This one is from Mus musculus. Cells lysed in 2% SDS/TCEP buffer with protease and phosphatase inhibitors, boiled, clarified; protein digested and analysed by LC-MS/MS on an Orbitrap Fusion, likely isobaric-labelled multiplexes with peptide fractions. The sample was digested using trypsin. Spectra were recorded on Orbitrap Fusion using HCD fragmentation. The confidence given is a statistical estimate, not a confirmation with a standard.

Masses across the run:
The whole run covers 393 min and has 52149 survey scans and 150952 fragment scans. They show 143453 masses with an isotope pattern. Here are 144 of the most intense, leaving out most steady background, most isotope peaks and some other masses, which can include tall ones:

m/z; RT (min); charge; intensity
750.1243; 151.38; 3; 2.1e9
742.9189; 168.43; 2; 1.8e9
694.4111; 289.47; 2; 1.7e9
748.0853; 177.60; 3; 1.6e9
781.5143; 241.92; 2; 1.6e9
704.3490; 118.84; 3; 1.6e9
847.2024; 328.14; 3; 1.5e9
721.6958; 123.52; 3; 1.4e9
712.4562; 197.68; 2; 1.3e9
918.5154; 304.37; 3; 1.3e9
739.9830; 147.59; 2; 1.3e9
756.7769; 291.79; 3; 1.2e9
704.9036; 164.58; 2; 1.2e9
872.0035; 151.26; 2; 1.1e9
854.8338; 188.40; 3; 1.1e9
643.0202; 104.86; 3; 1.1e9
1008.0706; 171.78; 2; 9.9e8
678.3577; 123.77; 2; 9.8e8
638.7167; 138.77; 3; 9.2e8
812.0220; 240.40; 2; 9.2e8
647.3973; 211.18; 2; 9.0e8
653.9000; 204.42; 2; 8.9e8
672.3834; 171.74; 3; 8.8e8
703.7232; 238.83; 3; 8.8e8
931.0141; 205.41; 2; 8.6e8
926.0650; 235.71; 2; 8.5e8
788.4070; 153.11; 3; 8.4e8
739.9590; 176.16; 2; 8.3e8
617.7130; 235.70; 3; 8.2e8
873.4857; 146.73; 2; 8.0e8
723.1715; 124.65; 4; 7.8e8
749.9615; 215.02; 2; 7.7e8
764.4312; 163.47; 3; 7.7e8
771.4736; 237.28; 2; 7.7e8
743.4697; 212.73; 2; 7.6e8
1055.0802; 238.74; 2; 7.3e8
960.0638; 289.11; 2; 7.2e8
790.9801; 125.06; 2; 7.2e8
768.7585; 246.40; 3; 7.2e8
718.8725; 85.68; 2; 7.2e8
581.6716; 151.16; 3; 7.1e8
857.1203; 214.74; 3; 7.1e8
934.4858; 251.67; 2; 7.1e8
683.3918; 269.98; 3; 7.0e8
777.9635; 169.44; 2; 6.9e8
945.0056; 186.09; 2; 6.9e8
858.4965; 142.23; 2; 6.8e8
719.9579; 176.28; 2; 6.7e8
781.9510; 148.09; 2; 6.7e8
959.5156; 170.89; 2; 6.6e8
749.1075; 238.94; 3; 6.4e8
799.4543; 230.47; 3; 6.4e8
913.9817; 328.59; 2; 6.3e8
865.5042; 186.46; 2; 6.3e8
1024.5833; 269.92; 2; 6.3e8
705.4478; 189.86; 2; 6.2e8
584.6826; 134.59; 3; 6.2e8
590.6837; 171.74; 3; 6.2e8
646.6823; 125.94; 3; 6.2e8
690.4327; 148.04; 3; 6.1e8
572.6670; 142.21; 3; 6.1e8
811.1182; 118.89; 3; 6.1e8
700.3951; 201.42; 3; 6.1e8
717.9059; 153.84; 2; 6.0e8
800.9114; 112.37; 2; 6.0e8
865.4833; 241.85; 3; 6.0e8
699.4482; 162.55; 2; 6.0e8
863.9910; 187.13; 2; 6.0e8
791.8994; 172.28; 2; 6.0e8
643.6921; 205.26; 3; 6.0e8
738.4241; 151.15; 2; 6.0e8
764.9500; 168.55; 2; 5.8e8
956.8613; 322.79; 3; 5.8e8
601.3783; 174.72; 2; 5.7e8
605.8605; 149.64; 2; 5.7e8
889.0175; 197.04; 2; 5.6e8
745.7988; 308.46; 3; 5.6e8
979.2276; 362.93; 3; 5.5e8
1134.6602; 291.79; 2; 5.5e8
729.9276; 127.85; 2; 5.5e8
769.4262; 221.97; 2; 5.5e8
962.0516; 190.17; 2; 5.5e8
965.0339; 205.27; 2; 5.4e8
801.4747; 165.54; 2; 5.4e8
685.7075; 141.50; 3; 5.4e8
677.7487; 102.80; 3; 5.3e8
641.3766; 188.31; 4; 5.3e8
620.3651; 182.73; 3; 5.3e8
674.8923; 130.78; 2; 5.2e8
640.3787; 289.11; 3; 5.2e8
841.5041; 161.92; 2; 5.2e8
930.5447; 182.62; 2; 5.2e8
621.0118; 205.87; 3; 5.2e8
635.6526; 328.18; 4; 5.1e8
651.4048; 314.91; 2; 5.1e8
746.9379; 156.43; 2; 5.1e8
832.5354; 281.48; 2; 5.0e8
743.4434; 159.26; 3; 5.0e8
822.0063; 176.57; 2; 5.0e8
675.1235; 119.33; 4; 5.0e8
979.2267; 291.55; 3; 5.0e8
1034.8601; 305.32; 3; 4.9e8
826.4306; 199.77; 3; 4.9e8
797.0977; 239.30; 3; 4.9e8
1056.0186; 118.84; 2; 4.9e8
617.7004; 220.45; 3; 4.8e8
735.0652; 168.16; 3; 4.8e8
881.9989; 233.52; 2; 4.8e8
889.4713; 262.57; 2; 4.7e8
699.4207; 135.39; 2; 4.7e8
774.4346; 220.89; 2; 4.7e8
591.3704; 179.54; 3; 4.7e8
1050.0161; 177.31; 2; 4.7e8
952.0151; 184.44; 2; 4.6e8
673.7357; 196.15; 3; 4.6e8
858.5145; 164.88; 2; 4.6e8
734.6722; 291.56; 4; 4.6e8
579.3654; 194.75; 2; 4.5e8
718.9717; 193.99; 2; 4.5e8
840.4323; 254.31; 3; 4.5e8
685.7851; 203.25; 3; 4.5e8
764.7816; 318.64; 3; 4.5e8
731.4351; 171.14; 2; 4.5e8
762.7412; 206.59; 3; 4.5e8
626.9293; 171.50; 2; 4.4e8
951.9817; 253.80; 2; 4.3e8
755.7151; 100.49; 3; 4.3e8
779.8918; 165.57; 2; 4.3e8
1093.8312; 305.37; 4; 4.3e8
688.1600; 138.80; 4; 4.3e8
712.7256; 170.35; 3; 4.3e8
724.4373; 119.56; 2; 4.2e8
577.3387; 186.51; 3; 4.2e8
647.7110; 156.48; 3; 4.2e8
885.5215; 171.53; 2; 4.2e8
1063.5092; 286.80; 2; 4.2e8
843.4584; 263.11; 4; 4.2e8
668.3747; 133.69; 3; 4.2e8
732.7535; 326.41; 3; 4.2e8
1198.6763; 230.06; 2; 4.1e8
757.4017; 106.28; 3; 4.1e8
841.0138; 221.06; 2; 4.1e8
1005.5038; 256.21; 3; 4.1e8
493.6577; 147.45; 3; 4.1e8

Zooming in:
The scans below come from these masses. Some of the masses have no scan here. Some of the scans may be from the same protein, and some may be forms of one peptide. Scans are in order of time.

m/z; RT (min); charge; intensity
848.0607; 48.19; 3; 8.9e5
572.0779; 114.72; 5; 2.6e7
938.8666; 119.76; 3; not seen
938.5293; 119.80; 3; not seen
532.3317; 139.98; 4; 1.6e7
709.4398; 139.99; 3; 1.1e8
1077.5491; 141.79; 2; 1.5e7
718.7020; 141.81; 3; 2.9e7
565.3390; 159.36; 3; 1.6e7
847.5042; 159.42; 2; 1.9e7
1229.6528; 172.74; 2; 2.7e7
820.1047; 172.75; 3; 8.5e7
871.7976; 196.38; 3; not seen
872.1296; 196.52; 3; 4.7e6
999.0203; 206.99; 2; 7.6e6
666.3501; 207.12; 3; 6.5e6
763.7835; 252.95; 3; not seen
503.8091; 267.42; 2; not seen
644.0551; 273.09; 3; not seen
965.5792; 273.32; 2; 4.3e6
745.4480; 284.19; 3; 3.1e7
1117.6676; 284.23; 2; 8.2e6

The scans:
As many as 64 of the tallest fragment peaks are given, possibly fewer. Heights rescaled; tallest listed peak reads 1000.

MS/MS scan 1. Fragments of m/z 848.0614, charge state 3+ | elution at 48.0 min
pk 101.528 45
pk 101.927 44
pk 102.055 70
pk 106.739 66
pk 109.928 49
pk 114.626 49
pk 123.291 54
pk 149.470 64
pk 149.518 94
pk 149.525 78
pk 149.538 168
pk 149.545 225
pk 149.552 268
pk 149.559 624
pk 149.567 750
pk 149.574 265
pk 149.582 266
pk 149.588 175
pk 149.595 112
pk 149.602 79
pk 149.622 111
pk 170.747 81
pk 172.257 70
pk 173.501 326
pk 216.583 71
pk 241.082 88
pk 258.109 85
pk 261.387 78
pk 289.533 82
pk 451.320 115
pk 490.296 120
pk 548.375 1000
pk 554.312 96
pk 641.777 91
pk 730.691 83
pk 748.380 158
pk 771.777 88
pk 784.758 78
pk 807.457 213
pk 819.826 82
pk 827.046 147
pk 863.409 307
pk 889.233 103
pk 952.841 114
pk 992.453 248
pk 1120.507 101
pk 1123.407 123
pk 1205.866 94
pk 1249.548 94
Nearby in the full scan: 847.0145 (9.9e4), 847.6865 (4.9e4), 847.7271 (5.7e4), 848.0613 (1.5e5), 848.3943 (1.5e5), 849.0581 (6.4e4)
Best hit: (tmtpro)-ANEEDEQEEGGDGASGDPK(tmtpro) (99%)
Source protein: 28 kDa heat- and acid-stable phosphoprotein (Pdap1, Q3UHX2)
Explained peaks:
451.32,y1
548.38,y2
807.46,y5
490.30,b2
748.38,b4
863.41,b5
992.45,b6
1120.51,b7
1249.55,b8
102.06,E immonium

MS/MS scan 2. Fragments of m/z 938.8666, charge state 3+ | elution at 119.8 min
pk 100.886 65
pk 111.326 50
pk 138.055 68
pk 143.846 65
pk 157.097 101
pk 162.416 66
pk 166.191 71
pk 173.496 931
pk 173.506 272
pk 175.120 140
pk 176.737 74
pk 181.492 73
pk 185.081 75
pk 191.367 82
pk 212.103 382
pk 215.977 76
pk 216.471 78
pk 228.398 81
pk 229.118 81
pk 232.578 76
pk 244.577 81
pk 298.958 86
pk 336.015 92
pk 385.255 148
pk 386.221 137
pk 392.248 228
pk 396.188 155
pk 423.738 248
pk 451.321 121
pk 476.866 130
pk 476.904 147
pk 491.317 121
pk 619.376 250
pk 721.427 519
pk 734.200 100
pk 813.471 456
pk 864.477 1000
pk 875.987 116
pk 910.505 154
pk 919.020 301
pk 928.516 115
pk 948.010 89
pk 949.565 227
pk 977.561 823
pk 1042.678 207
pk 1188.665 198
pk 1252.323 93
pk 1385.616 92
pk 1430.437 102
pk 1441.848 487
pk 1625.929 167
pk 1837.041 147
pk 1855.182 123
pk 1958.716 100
Best hit: (tmtpro)-SVGASTGIPNPSPGSSAPQK(tmtpro)PLR as its M+1 isotope (90%)
Source protein: NHS-like protein 3 (Nhsl3, A2A7S8)
Explained peaks:
175.12,y1
385.26,y3
1042.68,y6
1441.85,y11
721.43,y11^2+
1625.93,y13
813.47,y13^2+
1837.04,y15
919.02,y15^2+
392.25,b1
491.32,b2
619.38,b4
864.48,b7
977.56,b8
1188.67,b10
910.51,y15-17^2+
949.57,a8
157.10,int(VG)
212.10,int(PN)
396.19,int(PNPS)

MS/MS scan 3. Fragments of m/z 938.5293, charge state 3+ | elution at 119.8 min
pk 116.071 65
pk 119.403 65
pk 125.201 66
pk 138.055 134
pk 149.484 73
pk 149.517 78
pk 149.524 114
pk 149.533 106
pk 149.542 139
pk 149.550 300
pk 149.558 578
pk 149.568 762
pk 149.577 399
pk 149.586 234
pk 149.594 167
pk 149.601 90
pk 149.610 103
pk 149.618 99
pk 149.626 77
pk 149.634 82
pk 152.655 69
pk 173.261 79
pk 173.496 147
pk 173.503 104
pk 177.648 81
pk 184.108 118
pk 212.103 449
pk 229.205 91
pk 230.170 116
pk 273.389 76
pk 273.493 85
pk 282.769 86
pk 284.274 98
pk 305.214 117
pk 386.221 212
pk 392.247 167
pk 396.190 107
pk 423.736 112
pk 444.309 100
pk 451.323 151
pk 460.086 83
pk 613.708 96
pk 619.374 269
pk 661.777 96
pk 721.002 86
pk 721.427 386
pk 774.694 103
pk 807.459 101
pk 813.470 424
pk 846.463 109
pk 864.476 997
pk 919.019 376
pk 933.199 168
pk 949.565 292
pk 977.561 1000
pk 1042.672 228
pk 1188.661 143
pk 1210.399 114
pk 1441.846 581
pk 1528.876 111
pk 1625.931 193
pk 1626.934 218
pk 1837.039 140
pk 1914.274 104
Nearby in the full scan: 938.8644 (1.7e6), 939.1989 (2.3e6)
Best hit: (tmtpro)-SVGASTGIPNPSPGSSAPQK(tmtpro)PLR (90%)
Source protein: NHS-like protein 3 (Nhsl3, A2A7S8)
Explained peaks:
1042.67,y6
1441.85,y11
721.43,y11^2+
1528.88,y12
1625.93,y13
813.47,y13^2+
1837.04,y15
919.02,y15^2+
392.25,b1
619.37,b4
807.46,b6
864.48,b7
977.56,b8
1188.66,b10
846.46,b7-18
949.57,a8
184.11,int(PN-28)
212.10,int(PN)
396.19,int(PNPS)
305.21,whole tag
1626.93,y13 isotope

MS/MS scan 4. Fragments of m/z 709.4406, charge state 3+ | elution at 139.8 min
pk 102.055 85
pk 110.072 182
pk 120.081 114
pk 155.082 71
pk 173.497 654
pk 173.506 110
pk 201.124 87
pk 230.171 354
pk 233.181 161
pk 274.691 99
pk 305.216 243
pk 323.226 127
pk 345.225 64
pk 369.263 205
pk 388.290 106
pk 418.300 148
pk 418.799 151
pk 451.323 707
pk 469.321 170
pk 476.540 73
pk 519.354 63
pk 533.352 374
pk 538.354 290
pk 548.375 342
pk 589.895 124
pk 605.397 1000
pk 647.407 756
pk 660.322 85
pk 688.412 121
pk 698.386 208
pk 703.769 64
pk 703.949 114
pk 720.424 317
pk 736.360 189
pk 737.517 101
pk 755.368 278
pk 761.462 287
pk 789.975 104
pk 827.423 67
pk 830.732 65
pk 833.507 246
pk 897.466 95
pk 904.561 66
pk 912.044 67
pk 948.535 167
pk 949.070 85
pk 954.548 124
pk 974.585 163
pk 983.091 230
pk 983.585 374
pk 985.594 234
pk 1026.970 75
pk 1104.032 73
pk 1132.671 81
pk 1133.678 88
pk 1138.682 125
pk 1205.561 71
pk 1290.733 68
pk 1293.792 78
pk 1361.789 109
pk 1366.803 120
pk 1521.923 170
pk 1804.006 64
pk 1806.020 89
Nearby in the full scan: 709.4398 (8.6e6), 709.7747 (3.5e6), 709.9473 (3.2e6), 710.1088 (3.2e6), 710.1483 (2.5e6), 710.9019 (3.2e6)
Best hit: (tmtpro)-K(tmtpro)VTQLDLDGPK(tmtpro) (99%)
Source protein: 28 kDa heat- and acid-stable phosphoprotein (Pdap1, Q3UHX2)
Explained peaks:
451.32,y1
548.38,y2
274.69,y2^2+
605.40,y3
720.42,y4
833.51,y5
948.54,y6
1290.73,y9
737.52,b1
369.26,b1^2+
418.80,b2^2+
469.32,b3^2+
533.35,b4^2+
589.90,b5^2+
647.41,b6^2+
703.95,b7^2+
1521.92,b8
761.46,b8^2+
789.98,b9^2+
703.77,precursor-17^3+
155.08,int(GP)
201.12,int(VT)
305.22,whole tag

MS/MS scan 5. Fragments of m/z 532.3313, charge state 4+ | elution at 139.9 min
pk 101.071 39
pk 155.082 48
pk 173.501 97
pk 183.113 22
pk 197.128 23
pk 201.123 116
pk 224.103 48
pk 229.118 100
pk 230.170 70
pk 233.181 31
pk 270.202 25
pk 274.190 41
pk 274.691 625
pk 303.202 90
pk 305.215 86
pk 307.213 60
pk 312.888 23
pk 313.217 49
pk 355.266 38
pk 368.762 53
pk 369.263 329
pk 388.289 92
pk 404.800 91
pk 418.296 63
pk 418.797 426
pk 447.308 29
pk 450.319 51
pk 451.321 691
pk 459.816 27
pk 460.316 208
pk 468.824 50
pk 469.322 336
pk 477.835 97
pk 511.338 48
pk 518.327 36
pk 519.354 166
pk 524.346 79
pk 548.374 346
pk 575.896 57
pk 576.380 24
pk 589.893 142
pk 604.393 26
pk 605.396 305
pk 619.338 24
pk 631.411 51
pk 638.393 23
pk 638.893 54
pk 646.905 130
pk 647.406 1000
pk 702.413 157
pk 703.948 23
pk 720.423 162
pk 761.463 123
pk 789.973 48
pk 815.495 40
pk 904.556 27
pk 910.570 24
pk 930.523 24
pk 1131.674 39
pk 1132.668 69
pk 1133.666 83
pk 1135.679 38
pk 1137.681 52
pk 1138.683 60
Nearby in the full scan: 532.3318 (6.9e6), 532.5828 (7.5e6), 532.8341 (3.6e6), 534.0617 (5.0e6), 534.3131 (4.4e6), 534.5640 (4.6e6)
Same neutral mass as scan 4, in a different charge state and at about the same time. Shared peaks include scan 4's b7^2+, b8^2+, b9^2+, y1, y2, y2^2+, y3 and y4.
Best hit: (tmtpro)-K(tmtpro)VTQLDLDGPK(tmtpro) (99%)
Source protein: 28 kDa heat- and acid-stable phosphoprotein (Pdap1, Q3UHX2)
Explained peaks:
451.32,y1
548.37,y2
274.69,y2^2+
605.40,y3
303.20,y3^2+
720.42,y4
369.26,b1^2+
418.80,b2^2+
469.32,b3^2+
589.89,b5^2+
647.41,b6^2+
703.95,b7^2+
761.46,b8^2+
789.97,b9^2+
702.41,y4-18
815.50,y5-18
930.52,y6-18
460.32,b3-18^2+
524.35,b4-18^2+
638.89,b6-17^2+
155.08,int(GP)
183.11,int(VT-18)
201.12,int(VT)
229.12,int(LD)
101.07,Q immonium
305.22,whole tag

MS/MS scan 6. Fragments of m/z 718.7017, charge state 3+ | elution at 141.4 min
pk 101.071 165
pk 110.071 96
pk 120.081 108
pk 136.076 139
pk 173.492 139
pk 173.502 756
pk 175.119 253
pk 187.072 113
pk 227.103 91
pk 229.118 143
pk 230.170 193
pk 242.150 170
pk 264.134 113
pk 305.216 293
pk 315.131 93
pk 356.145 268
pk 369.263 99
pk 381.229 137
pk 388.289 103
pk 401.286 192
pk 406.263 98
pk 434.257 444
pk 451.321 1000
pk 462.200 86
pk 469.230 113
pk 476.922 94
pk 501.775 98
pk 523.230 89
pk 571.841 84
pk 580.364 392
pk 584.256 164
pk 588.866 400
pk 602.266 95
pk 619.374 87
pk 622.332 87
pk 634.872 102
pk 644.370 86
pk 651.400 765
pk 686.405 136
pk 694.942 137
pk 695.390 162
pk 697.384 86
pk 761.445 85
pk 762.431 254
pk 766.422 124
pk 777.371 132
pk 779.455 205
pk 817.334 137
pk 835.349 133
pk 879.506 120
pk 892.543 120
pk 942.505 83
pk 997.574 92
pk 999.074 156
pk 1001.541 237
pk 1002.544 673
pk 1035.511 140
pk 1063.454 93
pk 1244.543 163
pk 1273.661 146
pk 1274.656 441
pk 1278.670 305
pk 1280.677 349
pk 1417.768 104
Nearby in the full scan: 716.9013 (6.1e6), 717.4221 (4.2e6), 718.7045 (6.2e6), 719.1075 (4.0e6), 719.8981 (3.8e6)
Best hit: QYTSPEEIDAQLQAEK(tmtpro) (90%)
Source protein: 28 kDa heat- and acid-stable phosphoprotein (Pdap1, Q3UHX2)
Explained peaks:
451.32,y1
580.36,y2
651.40,y3
779.46,y4
892.54,y5
835.35,b7
1063.45,b9
761.45,y4-18
762.43,y4-17
381.23,y4-18^2+
462.20,b4-18
817.33,b7-18
1244.54,b11-18
101.07,a1
264.13,a2
315.13,int(DAQ)
356.15,int(PEE)
469.23,int(PEEI)
584.26,int(PEEID)
136.08,Y immonium
305.22,whole tag

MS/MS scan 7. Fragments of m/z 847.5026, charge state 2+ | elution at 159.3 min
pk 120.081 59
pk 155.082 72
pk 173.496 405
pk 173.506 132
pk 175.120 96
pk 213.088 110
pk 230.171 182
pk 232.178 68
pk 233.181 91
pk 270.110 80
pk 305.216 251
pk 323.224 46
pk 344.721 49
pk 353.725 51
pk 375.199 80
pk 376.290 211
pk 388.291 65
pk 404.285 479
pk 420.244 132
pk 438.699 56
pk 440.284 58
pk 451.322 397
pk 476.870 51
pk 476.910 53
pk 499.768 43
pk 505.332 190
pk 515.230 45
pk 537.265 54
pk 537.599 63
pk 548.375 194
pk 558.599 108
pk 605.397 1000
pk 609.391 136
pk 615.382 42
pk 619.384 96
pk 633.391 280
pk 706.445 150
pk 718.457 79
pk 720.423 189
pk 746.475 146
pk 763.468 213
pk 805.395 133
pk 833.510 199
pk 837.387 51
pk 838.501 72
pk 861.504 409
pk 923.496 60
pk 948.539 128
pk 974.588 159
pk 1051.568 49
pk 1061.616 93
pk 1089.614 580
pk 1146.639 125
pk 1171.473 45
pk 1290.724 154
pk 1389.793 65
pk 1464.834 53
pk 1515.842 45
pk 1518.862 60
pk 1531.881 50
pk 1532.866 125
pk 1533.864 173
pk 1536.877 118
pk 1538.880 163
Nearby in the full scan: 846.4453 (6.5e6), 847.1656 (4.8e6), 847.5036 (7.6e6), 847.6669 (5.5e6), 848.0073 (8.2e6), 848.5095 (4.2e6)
Compared with scan 5, this peptide measures about 432.31 Da lighter. Shared peaks include scan 5's y1, y2, y3 and y4.
Best hit: (tmtpro)-VTQLDLDGPK(tmtpro) (99%)
Source protein: 28 kDa heat- and acid-stable phosphoprotein (Pdap1, Q3UHX2)
Explained peaks:
451.32,y1
548.38,y2
605.40,y3
720.42,y4
833.51,y5
948.54,y6
1061.62,y7
1290.72,y9
404.29,b1
505.33,b2
633.39,b3
746.48,b4
861.50,b5
974.59,b6
1089.61,b7
1146.64,b8
615.38,b3-18
376.29,a1
838.50,precursor-18^2+
155.08,int(GP)
270.11,int(DGP)
305.22,whole tag

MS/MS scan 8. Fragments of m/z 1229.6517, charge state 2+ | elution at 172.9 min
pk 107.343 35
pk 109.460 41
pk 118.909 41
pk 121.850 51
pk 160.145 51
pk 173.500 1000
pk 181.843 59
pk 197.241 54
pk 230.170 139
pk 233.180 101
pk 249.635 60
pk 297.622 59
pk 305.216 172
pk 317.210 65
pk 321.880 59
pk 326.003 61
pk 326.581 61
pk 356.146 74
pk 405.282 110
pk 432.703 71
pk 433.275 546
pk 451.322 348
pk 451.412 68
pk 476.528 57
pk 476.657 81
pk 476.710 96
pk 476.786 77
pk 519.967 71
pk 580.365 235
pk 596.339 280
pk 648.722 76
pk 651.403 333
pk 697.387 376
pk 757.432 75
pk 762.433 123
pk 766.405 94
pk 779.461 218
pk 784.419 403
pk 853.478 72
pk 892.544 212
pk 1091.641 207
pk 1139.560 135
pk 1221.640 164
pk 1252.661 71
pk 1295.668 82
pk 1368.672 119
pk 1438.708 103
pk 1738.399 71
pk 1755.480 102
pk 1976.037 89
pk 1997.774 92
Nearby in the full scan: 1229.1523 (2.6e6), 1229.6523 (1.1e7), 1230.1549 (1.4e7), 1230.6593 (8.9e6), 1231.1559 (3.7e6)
Against scan 6, this peptide measures about 304.21 Da heavier. The peaks in common include that scan's y1, y2, y3, y4 and y5. Shifted by that mass: scan 6's b7 to 1139.56.
Best hit: (tmtpro)-QYTSPEEIDAQLQAEK(tmtpro) (99%)
Source protein: 28 kDa heat- and acid-stable phosphoprotein (Pdap1, Q3UHX2)
Explained peaks:
451.32,y1
580.37,y2
651.40,y3
779.46,y4
892.54,y5
1091.64,y7
433.28,b1
596.34,b2
697.39,b3
784.42,b4
1139.56,b7
1438.71,b10
762.43,y4-17
766.41,b4-18
405.28,a1
356.15,int(PEE)
305.22,whole tag

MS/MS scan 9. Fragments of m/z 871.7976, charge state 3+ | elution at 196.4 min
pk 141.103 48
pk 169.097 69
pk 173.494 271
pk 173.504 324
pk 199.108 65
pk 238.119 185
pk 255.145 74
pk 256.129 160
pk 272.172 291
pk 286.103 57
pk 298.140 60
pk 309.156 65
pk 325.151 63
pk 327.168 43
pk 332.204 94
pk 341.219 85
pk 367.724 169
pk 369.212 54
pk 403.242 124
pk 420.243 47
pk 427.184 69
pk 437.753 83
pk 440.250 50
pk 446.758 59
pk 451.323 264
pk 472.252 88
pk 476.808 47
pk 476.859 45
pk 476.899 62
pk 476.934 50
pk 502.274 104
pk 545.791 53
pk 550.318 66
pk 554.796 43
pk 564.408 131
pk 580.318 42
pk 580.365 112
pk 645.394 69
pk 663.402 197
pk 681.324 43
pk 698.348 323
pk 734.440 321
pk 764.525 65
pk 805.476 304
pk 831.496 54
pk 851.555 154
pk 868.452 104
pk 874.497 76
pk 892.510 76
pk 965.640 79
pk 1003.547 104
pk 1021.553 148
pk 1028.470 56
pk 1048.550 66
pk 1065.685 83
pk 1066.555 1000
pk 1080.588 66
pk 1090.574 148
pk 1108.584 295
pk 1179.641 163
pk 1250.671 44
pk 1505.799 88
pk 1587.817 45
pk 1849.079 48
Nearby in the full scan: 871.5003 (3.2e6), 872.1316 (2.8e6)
Best hit: (tmtpro)-ASSLAASESPASALPTGIPEAEPR (99%)
Source protein: NHS-like protein 3 (Nhsl3, A2A7S8)
Explained peaks:
272.17,y2
472.25,y4
698.35,y6
868.45,y8
1066.56,y10
1179.64,y11
1250.67,y12
1505.80,y15
550.32,b3
663.40,b4
734.44,b5
805.48,b6
892.51,b7
1021.55,b8
1108.58,b9
255.15,y2-17
681.32,y6-17
1048.55,y10-18
645.39,b4-18
874.50,b7-18
1003.55,b8-18
1090.57,b9-18
1080.59,a9
141.10,int(PA-28)
169.10,int(PA)
199.11,int(PT)
238.12,int(SPA-18)
256.13,int(SPA)
298.14,int(PEA)
327.17,int(PASA)
369.21,int(SALP)
427.18,int(PEAE)
440.25,int(PASAL)

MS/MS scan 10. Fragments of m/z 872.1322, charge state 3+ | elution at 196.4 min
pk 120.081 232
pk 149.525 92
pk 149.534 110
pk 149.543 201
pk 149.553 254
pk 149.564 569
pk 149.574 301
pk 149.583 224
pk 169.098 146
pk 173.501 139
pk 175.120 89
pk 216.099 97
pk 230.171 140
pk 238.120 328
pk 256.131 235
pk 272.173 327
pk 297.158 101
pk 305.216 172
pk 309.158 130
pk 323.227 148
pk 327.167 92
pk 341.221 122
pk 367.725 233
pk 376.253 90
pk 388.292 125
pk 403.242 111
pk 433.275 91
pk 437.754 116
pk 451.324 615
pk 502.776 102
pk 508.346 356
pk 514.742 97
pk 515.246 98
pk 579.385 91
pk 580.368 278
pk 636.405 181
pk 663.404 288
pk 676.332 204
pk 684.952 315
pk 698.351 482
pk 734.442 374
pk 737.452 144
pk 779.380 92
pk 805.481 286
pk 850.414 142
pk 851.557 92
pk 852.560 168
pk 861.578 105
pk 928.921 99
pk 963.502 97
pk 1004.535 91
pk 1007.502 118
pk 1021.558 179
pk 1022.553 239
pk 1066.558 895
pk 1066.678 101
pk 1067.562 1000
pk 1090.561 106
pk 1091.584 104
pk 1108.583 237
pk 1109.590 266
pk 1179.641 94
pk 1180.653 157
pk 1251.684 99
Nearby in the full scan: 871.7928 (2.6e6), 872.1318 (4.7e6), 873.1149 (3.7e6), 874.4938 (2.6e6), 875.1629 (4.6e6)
Best hit: (tmtpro)-ASSLAASESPASALPTGIPEAEPR as its M+1 isotope (90%)
Source protein: NHS-like protein 3 (Nhsl3, A2A7S8)
Explained peaks:
175.12,y1
272.17,y2
698.35,y6
1066.56,y10
1179.64,y11
376.25,b1
663.40,b4
734.44,b5
805.48,b6
1021.56,b8
1108.58,b9
238.12,int(SPA-18)
256.13,int(SPA)
327.17,int(PASA)
305.22,whole tag
1022.55,b8 isotope
1067.56,y10 isotope
1109.59,b9 isotope
1180.65,y11 isotope

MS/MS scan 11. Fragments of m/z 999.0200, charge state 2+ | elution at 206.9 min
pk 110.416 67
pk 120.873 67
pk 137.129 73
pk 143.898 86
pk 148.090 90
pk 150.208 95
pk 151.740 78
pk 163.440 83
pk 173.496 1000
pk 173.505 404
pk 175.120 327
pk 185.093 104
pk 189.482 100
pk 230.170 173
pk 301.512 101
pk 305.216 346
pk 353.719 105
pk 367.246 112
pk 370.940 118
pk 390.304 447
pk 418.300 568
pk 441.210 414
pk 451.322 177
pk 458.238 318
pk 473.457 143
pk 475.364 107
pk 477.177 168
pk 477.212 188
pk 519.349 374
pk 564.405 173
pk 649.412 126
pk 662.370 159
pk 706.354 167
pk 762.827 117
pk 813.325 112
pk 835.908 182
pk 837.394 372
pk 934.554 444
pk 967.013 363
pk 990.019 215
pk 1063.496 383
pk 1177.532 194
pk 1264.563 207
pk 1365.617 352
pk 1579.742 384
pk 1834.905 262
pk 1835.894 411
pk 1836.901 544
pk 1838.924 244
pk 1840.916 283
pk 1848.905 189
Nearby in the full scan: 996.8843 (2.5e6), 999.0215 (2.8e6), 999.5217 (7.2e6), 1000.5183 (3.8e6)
Best hit: (tmtpro)-LTITSNPEMTFPGER (99%)
Source protein: Protein unc-45 homolog A (Unc45a, Q99KD5)
Explained peaks:
175.12,y1
458.24,y4
706.35,y6
837.39,y7
1063.50,y9
1177.53,y10
1264.56,y11
1365.62,y12
1579.74,y14
418.30,b1
519.35,b2
934.55,b6
441.21,y4-17
390.30,a1
990.02,precursor-18^2+
305.22,whole tag

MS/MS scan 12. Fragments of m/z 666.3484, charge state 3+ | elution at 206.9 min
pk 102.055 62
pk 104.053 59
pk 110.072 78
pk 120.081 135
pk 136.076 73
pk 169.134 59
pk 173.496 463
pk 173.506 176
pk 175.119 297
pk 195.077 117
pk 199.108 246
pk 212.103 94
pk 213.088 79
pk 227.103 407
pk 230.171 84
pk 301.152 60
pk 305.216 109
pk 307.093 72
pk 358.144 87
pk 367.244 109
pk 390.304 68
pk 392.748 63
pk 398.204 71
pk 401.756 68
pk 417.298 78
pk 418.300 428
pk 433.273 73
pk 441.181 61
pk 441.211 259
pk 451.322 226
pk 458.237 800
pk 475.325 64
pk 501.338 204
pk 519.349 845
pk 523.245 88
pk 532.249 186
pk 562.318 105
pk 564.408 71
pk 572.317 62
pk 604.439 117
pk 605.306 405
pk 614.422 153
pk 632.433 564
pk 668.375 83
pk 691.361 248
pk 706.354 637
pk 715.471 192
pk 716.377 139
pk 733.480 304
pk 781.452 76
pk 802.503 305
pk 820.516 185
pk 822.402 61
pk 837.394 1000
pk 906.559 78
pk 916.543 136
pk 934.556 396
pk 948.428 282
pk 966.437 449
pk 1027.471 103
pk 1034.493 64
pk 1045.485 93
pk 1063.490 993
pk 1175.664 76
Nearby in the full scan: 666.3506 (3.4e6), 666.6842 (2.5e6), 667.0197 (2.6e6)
The same neutral mass as scan 11, in a different charge state and at about the same time. The peaks in common include scan 11's b1, b2, b6, y1, y4, y6, y7 and y9.
Best hit: (tmtpro)-LTITSNPEMTFPGER (99%)
Source protein: Protein unc-45 homolog A (Unc45a, Q99KD5)
Explained peaks:
175.12,y1
458.24,y4
605.31,y5
706.35,y6
837.39,y7
966.44,y8
1063.49,y9
532.25,y9^2+
418.30,b1
519.35,b2
632.43,b3
733.48,b4
820.52,b5
934.56,b6
441.21,y4-17
948.43,y8-18
1045.49,y9-18
523.25,y9-18^2+
501.34,b2-18
614.42,b3-18
715.47,b4-18
802.50,b5-18
916.54,b6-18
390.30,a1
604.44,a3
906.56,a6
199.11,int(PE-28)
212.10,int(NP)
227.10,int(PE)
358.14,int(PEM)
102.06,E immonium
104.05,M immonium
120.08,F immonium
305.22,whole tag

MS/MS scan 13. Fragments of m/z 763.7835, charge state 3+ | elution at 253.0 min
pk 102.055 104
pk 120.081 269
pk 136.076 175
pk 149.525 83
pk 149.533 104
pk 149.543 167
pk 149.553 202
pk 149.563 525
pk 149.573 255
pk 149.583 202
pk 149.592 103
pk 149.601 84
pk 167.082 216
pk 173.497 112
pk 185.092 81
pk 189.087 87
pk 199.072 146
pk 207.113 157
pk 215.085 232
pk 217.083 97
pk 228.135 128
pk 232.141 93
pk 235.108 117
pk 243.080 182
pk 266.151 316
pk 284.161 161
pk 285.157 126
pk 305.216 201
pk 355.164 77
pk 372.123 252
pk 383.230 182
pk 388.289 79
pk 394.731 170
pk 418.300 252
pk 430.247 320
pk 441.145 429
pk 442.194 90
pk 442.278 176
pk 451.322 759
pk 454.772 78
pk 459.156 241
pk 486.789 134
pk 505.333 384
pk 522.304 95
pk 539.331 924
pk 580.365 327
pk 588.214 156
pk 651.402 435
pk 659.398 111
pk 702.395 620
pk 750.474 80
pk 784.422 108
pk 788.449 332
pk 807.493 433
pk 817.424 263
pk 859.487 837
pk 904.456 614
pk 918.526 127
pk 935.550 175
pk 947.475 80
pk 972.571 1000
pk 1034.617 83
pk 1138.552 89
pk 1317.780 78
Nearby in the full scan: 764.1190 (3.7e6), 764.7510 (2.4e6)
Best hit: (tmtpro)-LSPGEALPSVVQGVAEK(tmtpro) (99%)
Source protein: Tensin-2 (Tns2, Q8CGB6)
Explained peaks:
451.32,y1
580.37,y2
651.40,y3
750.47,y4
807.49,y5
935.55,y6
1034.62,y7
1317.78,y10
418.30,b1
505.33,b2
788.45,b5
859.49,b6
972.57,b7
918.53,y6-17
228.14,int(GVA)
266.15,int(PSV-18)
284.16,int(PSV)
285.16,int(VQG)
355.16,int(PGEA)
383.23,int(PSVV)
102.06,E immonium
305.22,whole tag

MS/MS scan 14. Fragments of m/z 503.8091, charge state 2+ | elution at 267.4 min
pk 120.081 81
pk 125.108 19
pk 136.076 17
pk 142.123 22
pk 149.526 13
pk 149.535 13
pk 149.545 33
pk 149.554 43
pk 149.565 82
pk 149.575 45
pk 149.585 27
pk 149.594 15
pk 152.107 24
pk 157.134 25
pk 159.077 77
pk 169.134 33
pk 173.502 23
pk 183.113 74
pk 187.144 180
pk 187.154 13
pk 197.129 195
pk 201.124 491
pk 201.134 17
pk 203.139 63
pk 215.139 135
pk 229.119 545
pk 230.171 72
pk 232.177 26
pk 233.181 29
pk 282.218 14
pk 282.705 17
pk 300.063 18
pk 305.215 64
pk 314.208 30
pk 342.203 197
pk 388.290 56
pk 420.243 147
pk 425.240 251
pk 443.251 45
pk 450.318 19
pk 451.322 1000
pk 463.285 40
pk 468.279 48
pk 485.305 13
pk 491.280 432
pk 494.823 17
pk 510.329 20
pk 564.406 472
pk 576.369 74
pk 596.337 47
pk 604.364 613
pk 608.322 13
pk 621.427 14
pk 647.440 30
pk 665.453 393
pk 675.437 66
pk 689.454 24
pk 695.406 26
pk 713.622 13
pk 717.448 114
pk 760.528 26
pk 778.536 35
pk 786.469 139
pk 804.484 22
Best hit: not identified

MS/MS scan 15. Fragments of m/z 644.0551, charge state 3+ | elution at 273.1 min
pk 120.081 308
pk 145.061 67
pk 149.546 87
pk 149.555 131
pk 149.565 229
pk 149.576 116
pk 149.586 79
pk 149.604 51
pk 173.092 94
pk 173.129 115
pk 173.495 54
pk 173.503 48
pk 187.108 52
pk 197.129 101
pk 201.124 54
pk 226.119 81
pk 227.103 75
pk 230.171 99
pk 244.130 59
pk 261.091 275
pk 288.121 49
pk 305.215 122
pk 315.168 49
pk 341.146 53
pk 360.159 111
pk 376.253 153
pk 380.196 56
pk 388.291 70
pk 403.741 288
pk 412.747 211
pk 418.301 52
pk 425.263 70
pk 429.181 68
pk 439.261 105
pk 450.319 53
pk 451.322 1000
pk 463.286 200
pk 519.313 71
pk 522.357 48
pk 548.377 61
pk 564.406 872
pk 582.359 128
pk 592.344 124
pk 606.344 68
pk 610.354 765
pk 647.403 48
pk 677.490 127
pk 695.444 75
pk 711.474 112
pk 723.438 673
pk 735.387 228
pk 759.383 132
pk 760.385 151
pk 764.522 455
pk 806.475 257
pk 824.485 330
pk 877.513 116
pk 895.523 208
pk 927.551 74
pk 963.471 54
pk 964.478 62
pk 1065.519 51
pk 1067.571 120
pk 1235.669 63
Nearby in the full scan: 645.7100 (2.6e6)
Best hit: (tmtpro)-ASFITAN(deam)GVSLLK(tmtpro) (95%)
Source protein: Protein unc-45 homolog A (Unc45a, Q99KD5)
Explained peaks:
451.32,y1
564.41,y2
677.49,y3
764.52,y4
376.25,b1
463.29,b2
610.35,b3
723.44,b4
824.49,b5
895.52,b6
1067.57,b8
592.34,b3-18
806.48,b5-18
877.51,b6-18
1235.67,b10-18
582.36,a3
695.44,a4
173.09,int(TA)
173.13,int(SL-28)
187.11,int(VS)
201.12,int(SL)
226.12,int(GVS-18)
244.13,int(GVS)
288.12,int(TAN(deam))
120.08,F immonium
305.22,whole tag

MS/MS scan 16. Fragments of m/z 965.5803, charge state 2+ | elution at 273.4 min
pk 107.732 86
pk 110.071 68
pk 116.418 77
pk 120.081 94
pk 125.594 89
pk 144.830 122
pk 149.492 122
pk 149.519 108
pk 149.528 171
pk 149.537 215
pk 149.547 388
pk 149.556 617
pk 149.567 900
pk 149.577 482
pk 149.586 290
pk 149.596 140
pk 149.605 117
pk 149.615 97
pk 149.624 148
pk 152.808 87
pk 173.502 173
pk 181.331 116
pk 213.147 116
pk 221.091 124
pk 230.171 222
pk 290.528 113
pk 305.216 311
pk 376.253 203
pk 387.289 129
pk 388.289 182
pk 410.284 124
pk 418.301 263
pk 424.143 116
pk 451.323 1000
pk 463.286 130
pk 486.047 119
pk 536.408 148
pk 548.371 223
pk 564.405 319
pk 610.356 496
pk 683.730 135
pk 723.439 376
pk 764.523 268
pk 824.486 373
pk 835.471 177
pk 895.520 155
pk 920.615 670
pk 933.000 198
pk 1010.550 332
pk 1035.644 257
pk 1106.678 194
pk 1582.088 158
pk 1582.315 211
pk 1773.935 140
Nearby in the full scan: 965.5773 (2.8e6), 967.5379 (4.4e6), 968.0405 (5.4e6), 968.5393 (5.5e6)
Same neutral mass as scan 15, in a different charge state and at about the same time. Shared peaks include that scan's b2, b3, b4, b5, b6, y1, y2 and y4.
Best hit: (tmtpro)-ASFITAN(deam)GVSLLK(tmtpro) (99%)
Source protein: Protein unc-45 homolog A (Unc45a, Q99KD5)
Explained peaks:
451.32,y1
564.41,y2
764.52,y4
920.62,y6
1035.64,y7
1106.68,y8
376.25,b1
463.29,b2
610.36,b3
723.44,b4
824.49,b5
895.52,b6
1010.55,b7
120.08,F immonium
305.22,whole tag

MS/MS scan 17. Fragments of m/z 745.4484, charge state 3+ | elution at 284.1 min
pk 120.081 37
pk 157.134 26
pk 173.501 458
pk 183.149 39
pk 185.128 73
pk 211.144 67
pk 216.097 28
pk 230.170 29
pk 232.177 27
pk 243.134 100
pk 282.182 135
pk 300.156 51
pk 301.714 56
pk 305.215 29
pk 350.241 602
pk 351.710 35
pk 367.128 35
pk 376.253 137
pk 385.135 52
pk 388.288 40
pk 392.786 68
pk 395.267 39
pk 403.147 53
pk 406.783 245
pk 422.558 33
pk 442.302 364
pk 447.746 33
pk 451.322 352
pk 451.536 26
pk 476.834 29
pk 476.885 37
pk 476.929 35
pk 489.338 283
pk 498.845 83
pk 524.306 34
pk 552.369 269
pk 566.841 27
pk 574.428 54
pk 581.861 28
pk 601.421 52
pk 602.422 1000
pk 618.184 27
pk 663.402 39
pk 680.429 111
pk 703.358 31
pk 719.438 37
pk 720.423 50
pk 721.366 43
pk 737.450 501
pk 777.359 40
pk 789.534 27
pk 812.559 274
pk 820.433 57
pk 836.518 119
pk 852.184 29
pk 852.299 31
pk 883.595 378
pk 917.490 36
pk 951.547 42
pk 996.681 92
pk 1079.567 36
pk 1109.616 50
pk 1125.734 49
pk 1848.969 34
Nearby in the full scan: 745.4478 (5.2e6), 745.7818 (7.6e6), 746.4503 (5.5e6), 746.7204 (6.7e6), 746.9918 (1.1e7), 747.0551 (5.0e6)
Best hit: (tmtpro)-ALLPLALEGTDVGQTK(tmtpro) (99%)
Source protein: Protein unc-45 homolog A (Unc45a, Q99KD5)
Explained peaks:
451.32,y1
552.37,y2
680.43,y3
737.45,y4
836.52,y5
951.55,y6
1109.62,y8
376.25,b1
489.34,b2
602.42,b3
812.56,b5
883.60,b6
996.68,b7
663.40,y3-17
719.44,y4-18
720.42,y4-17
574.43,a3
157.13,int(LA-28)
183.15,int(LP-28)
185.13,int(LA)
211.14,int(LP)
243.13,int(LE)
282.18,int(PLA)
300.16,int(LEG)
395.27,int(LPLA)
403.15,int(EGTD)
524.31,int(PLALE)
305.22,whole tag

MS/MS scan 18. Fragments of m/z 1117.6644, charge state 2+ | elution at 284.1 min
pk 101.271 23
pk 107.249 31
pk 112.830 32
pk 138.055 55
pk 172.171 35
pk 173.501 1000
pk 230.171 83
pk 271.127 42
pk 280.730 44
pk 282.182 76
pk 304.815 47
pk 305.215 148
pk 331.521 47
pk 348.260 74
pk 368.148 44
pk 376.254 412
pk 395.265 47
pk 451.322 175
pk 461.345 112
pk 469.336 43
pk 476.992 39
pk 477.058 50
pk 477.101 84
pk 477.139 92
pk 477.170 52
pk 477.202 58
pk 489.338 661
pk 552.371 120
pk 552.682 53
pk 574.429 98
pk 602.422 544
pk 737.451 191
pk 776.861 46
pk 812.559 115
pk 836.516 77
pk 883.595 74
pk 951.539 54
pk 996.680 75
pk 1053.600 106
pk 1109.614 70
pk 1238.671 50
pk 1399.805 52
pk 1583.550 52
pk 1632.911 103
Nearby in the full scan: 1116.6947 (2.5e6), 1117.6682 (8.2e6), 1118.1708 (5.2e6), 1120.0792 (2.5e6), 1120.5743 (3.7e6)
The same neutral mass as scan 17, in a different charge state and at about the same time. Shared peaks include that scan's b6, b7, y1, y2, y4, y5, y6 and y8.
Best hit: (tmtpro)-ALLPLALEGTDVGQTK(tmtpro) (99%)
Source protein: Protein unc-45 homolog A (Unc45a, Q99KD5)
Explained peaks:
451.32,y1
552.37,y2
737.45,y4
836.52,y5
951.54,y6
1109.61,y8
1238.67,y9
1632.91,y13
376.25,b1
489.34,b2
602.42,b3
812.56,b5
883.60,b6
996.68,b7
348.26,a1
461.35,a2
574.43,a3
282.18,int(PLA)
395.27,int(LPLA)
305.22,whole tag

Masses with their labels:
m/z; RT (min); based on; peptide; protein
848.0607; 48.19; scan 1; (tmtpro)-ANEEDEQEEGGDGASGDPK(tmtpro); Pdap1
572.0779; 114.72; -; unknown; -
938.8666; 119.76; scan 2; (tmtpro)-SVGASTGIPNPSPGSSAPQK(tmtpro)PLR as its M+1 isotope; Nhsl3
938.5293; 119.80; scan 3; (tmtpro)-SVGASTGIPNPSPGSSAPQK(tmtpro)PLR; Nhsl3
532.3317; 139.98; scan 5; (tmtpro)-K(tmtpro)VTQLDLDGPK(tmtpro); Pdap1
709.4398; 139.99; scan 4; (tmtpro)-K(tmtpro)VTQLDLDGPK(tmtpro); Pdap1
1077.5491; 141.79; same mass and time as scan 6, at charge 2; QYTSPEEIDAQLQAEK(tmtpro); Pdap1
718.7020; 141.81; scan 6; QYTSPEEIDAQLQAEK(tmtpro); Pdap1
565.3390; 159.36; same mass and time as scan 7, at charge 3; (tmtpro)-VTQLDLDGPK(tmtpro); Pdap1
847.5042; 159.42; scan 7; (tmtpro)-VTQLDLDGPK(tmtpro); Pdap1
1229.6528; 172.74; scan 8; (tmtpro)-QYTSPEEIDAQLQAEK(tmtpro); Pdap1
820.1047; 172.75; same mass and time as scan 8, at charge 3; (tmtpro)-QYTSPEEIDAQLQAEK(tmtpro); Pdap1
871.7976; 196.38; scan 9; (tmtpro)-ASSLAASESPASALPTGIPEAEPR; Nhsl3
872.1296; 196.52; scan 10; (tmtpro)-ASSLAASESPASALPTGIPEAEPR as its M+1 isotope; Nhsl3
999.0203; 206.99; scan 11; (tmtpro)-LTITSNPEMTFPGER; Unc45a
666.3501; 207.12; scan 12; (tmtpro)-LTITSNPEMTFPGER; Unc45a
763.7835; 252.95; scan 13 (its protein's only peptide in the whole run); (tmtpro)-LSPGEALPSVVQGVAEK(tmtpro); Tns2 (rests on one peptide)
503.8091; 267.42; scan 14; unknown; -
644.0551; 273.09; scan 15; (tmtpro)-ASFITAN(deam)GVSLLK(tmtpro); Unc45a
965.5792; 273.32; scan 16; (tmtpro)-ASFITAN(deam)GVSLLK(tmtpro); Unc45a
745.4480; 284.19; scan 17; (tmtpro)-ALLPLALEGTDVGQTK(tmtpro); Unc45a
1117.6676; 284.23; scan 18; (tmtpro)-ALLPLALEGTDVGQTK(tmtpro); Unc45a

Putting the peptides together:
- Scans 1, 4, 5, 6, 7 and 8: 4 peptides of 28 kDa heat- and acid-stable phosphoprotein (Pdap1, Q3UHX2). These scans cover residues 16-31, 34-52 and 95-105 of its 181 residues.
- Scans 2, 3, 9 and 10: 2 peptides of NHS-like protein 3 (Nhsl3, A2A7S8). These scans cover residues 812-834 and 859-882 of its 1013 residues.
- Scans 11, 12, 15, 16, 17 and 18: 3 peptides of Protein unc-45 homolog A (Unc45a, Q99KD5). These scans cover residues 471-483, 692-707 and 715-729 of its 944 residues.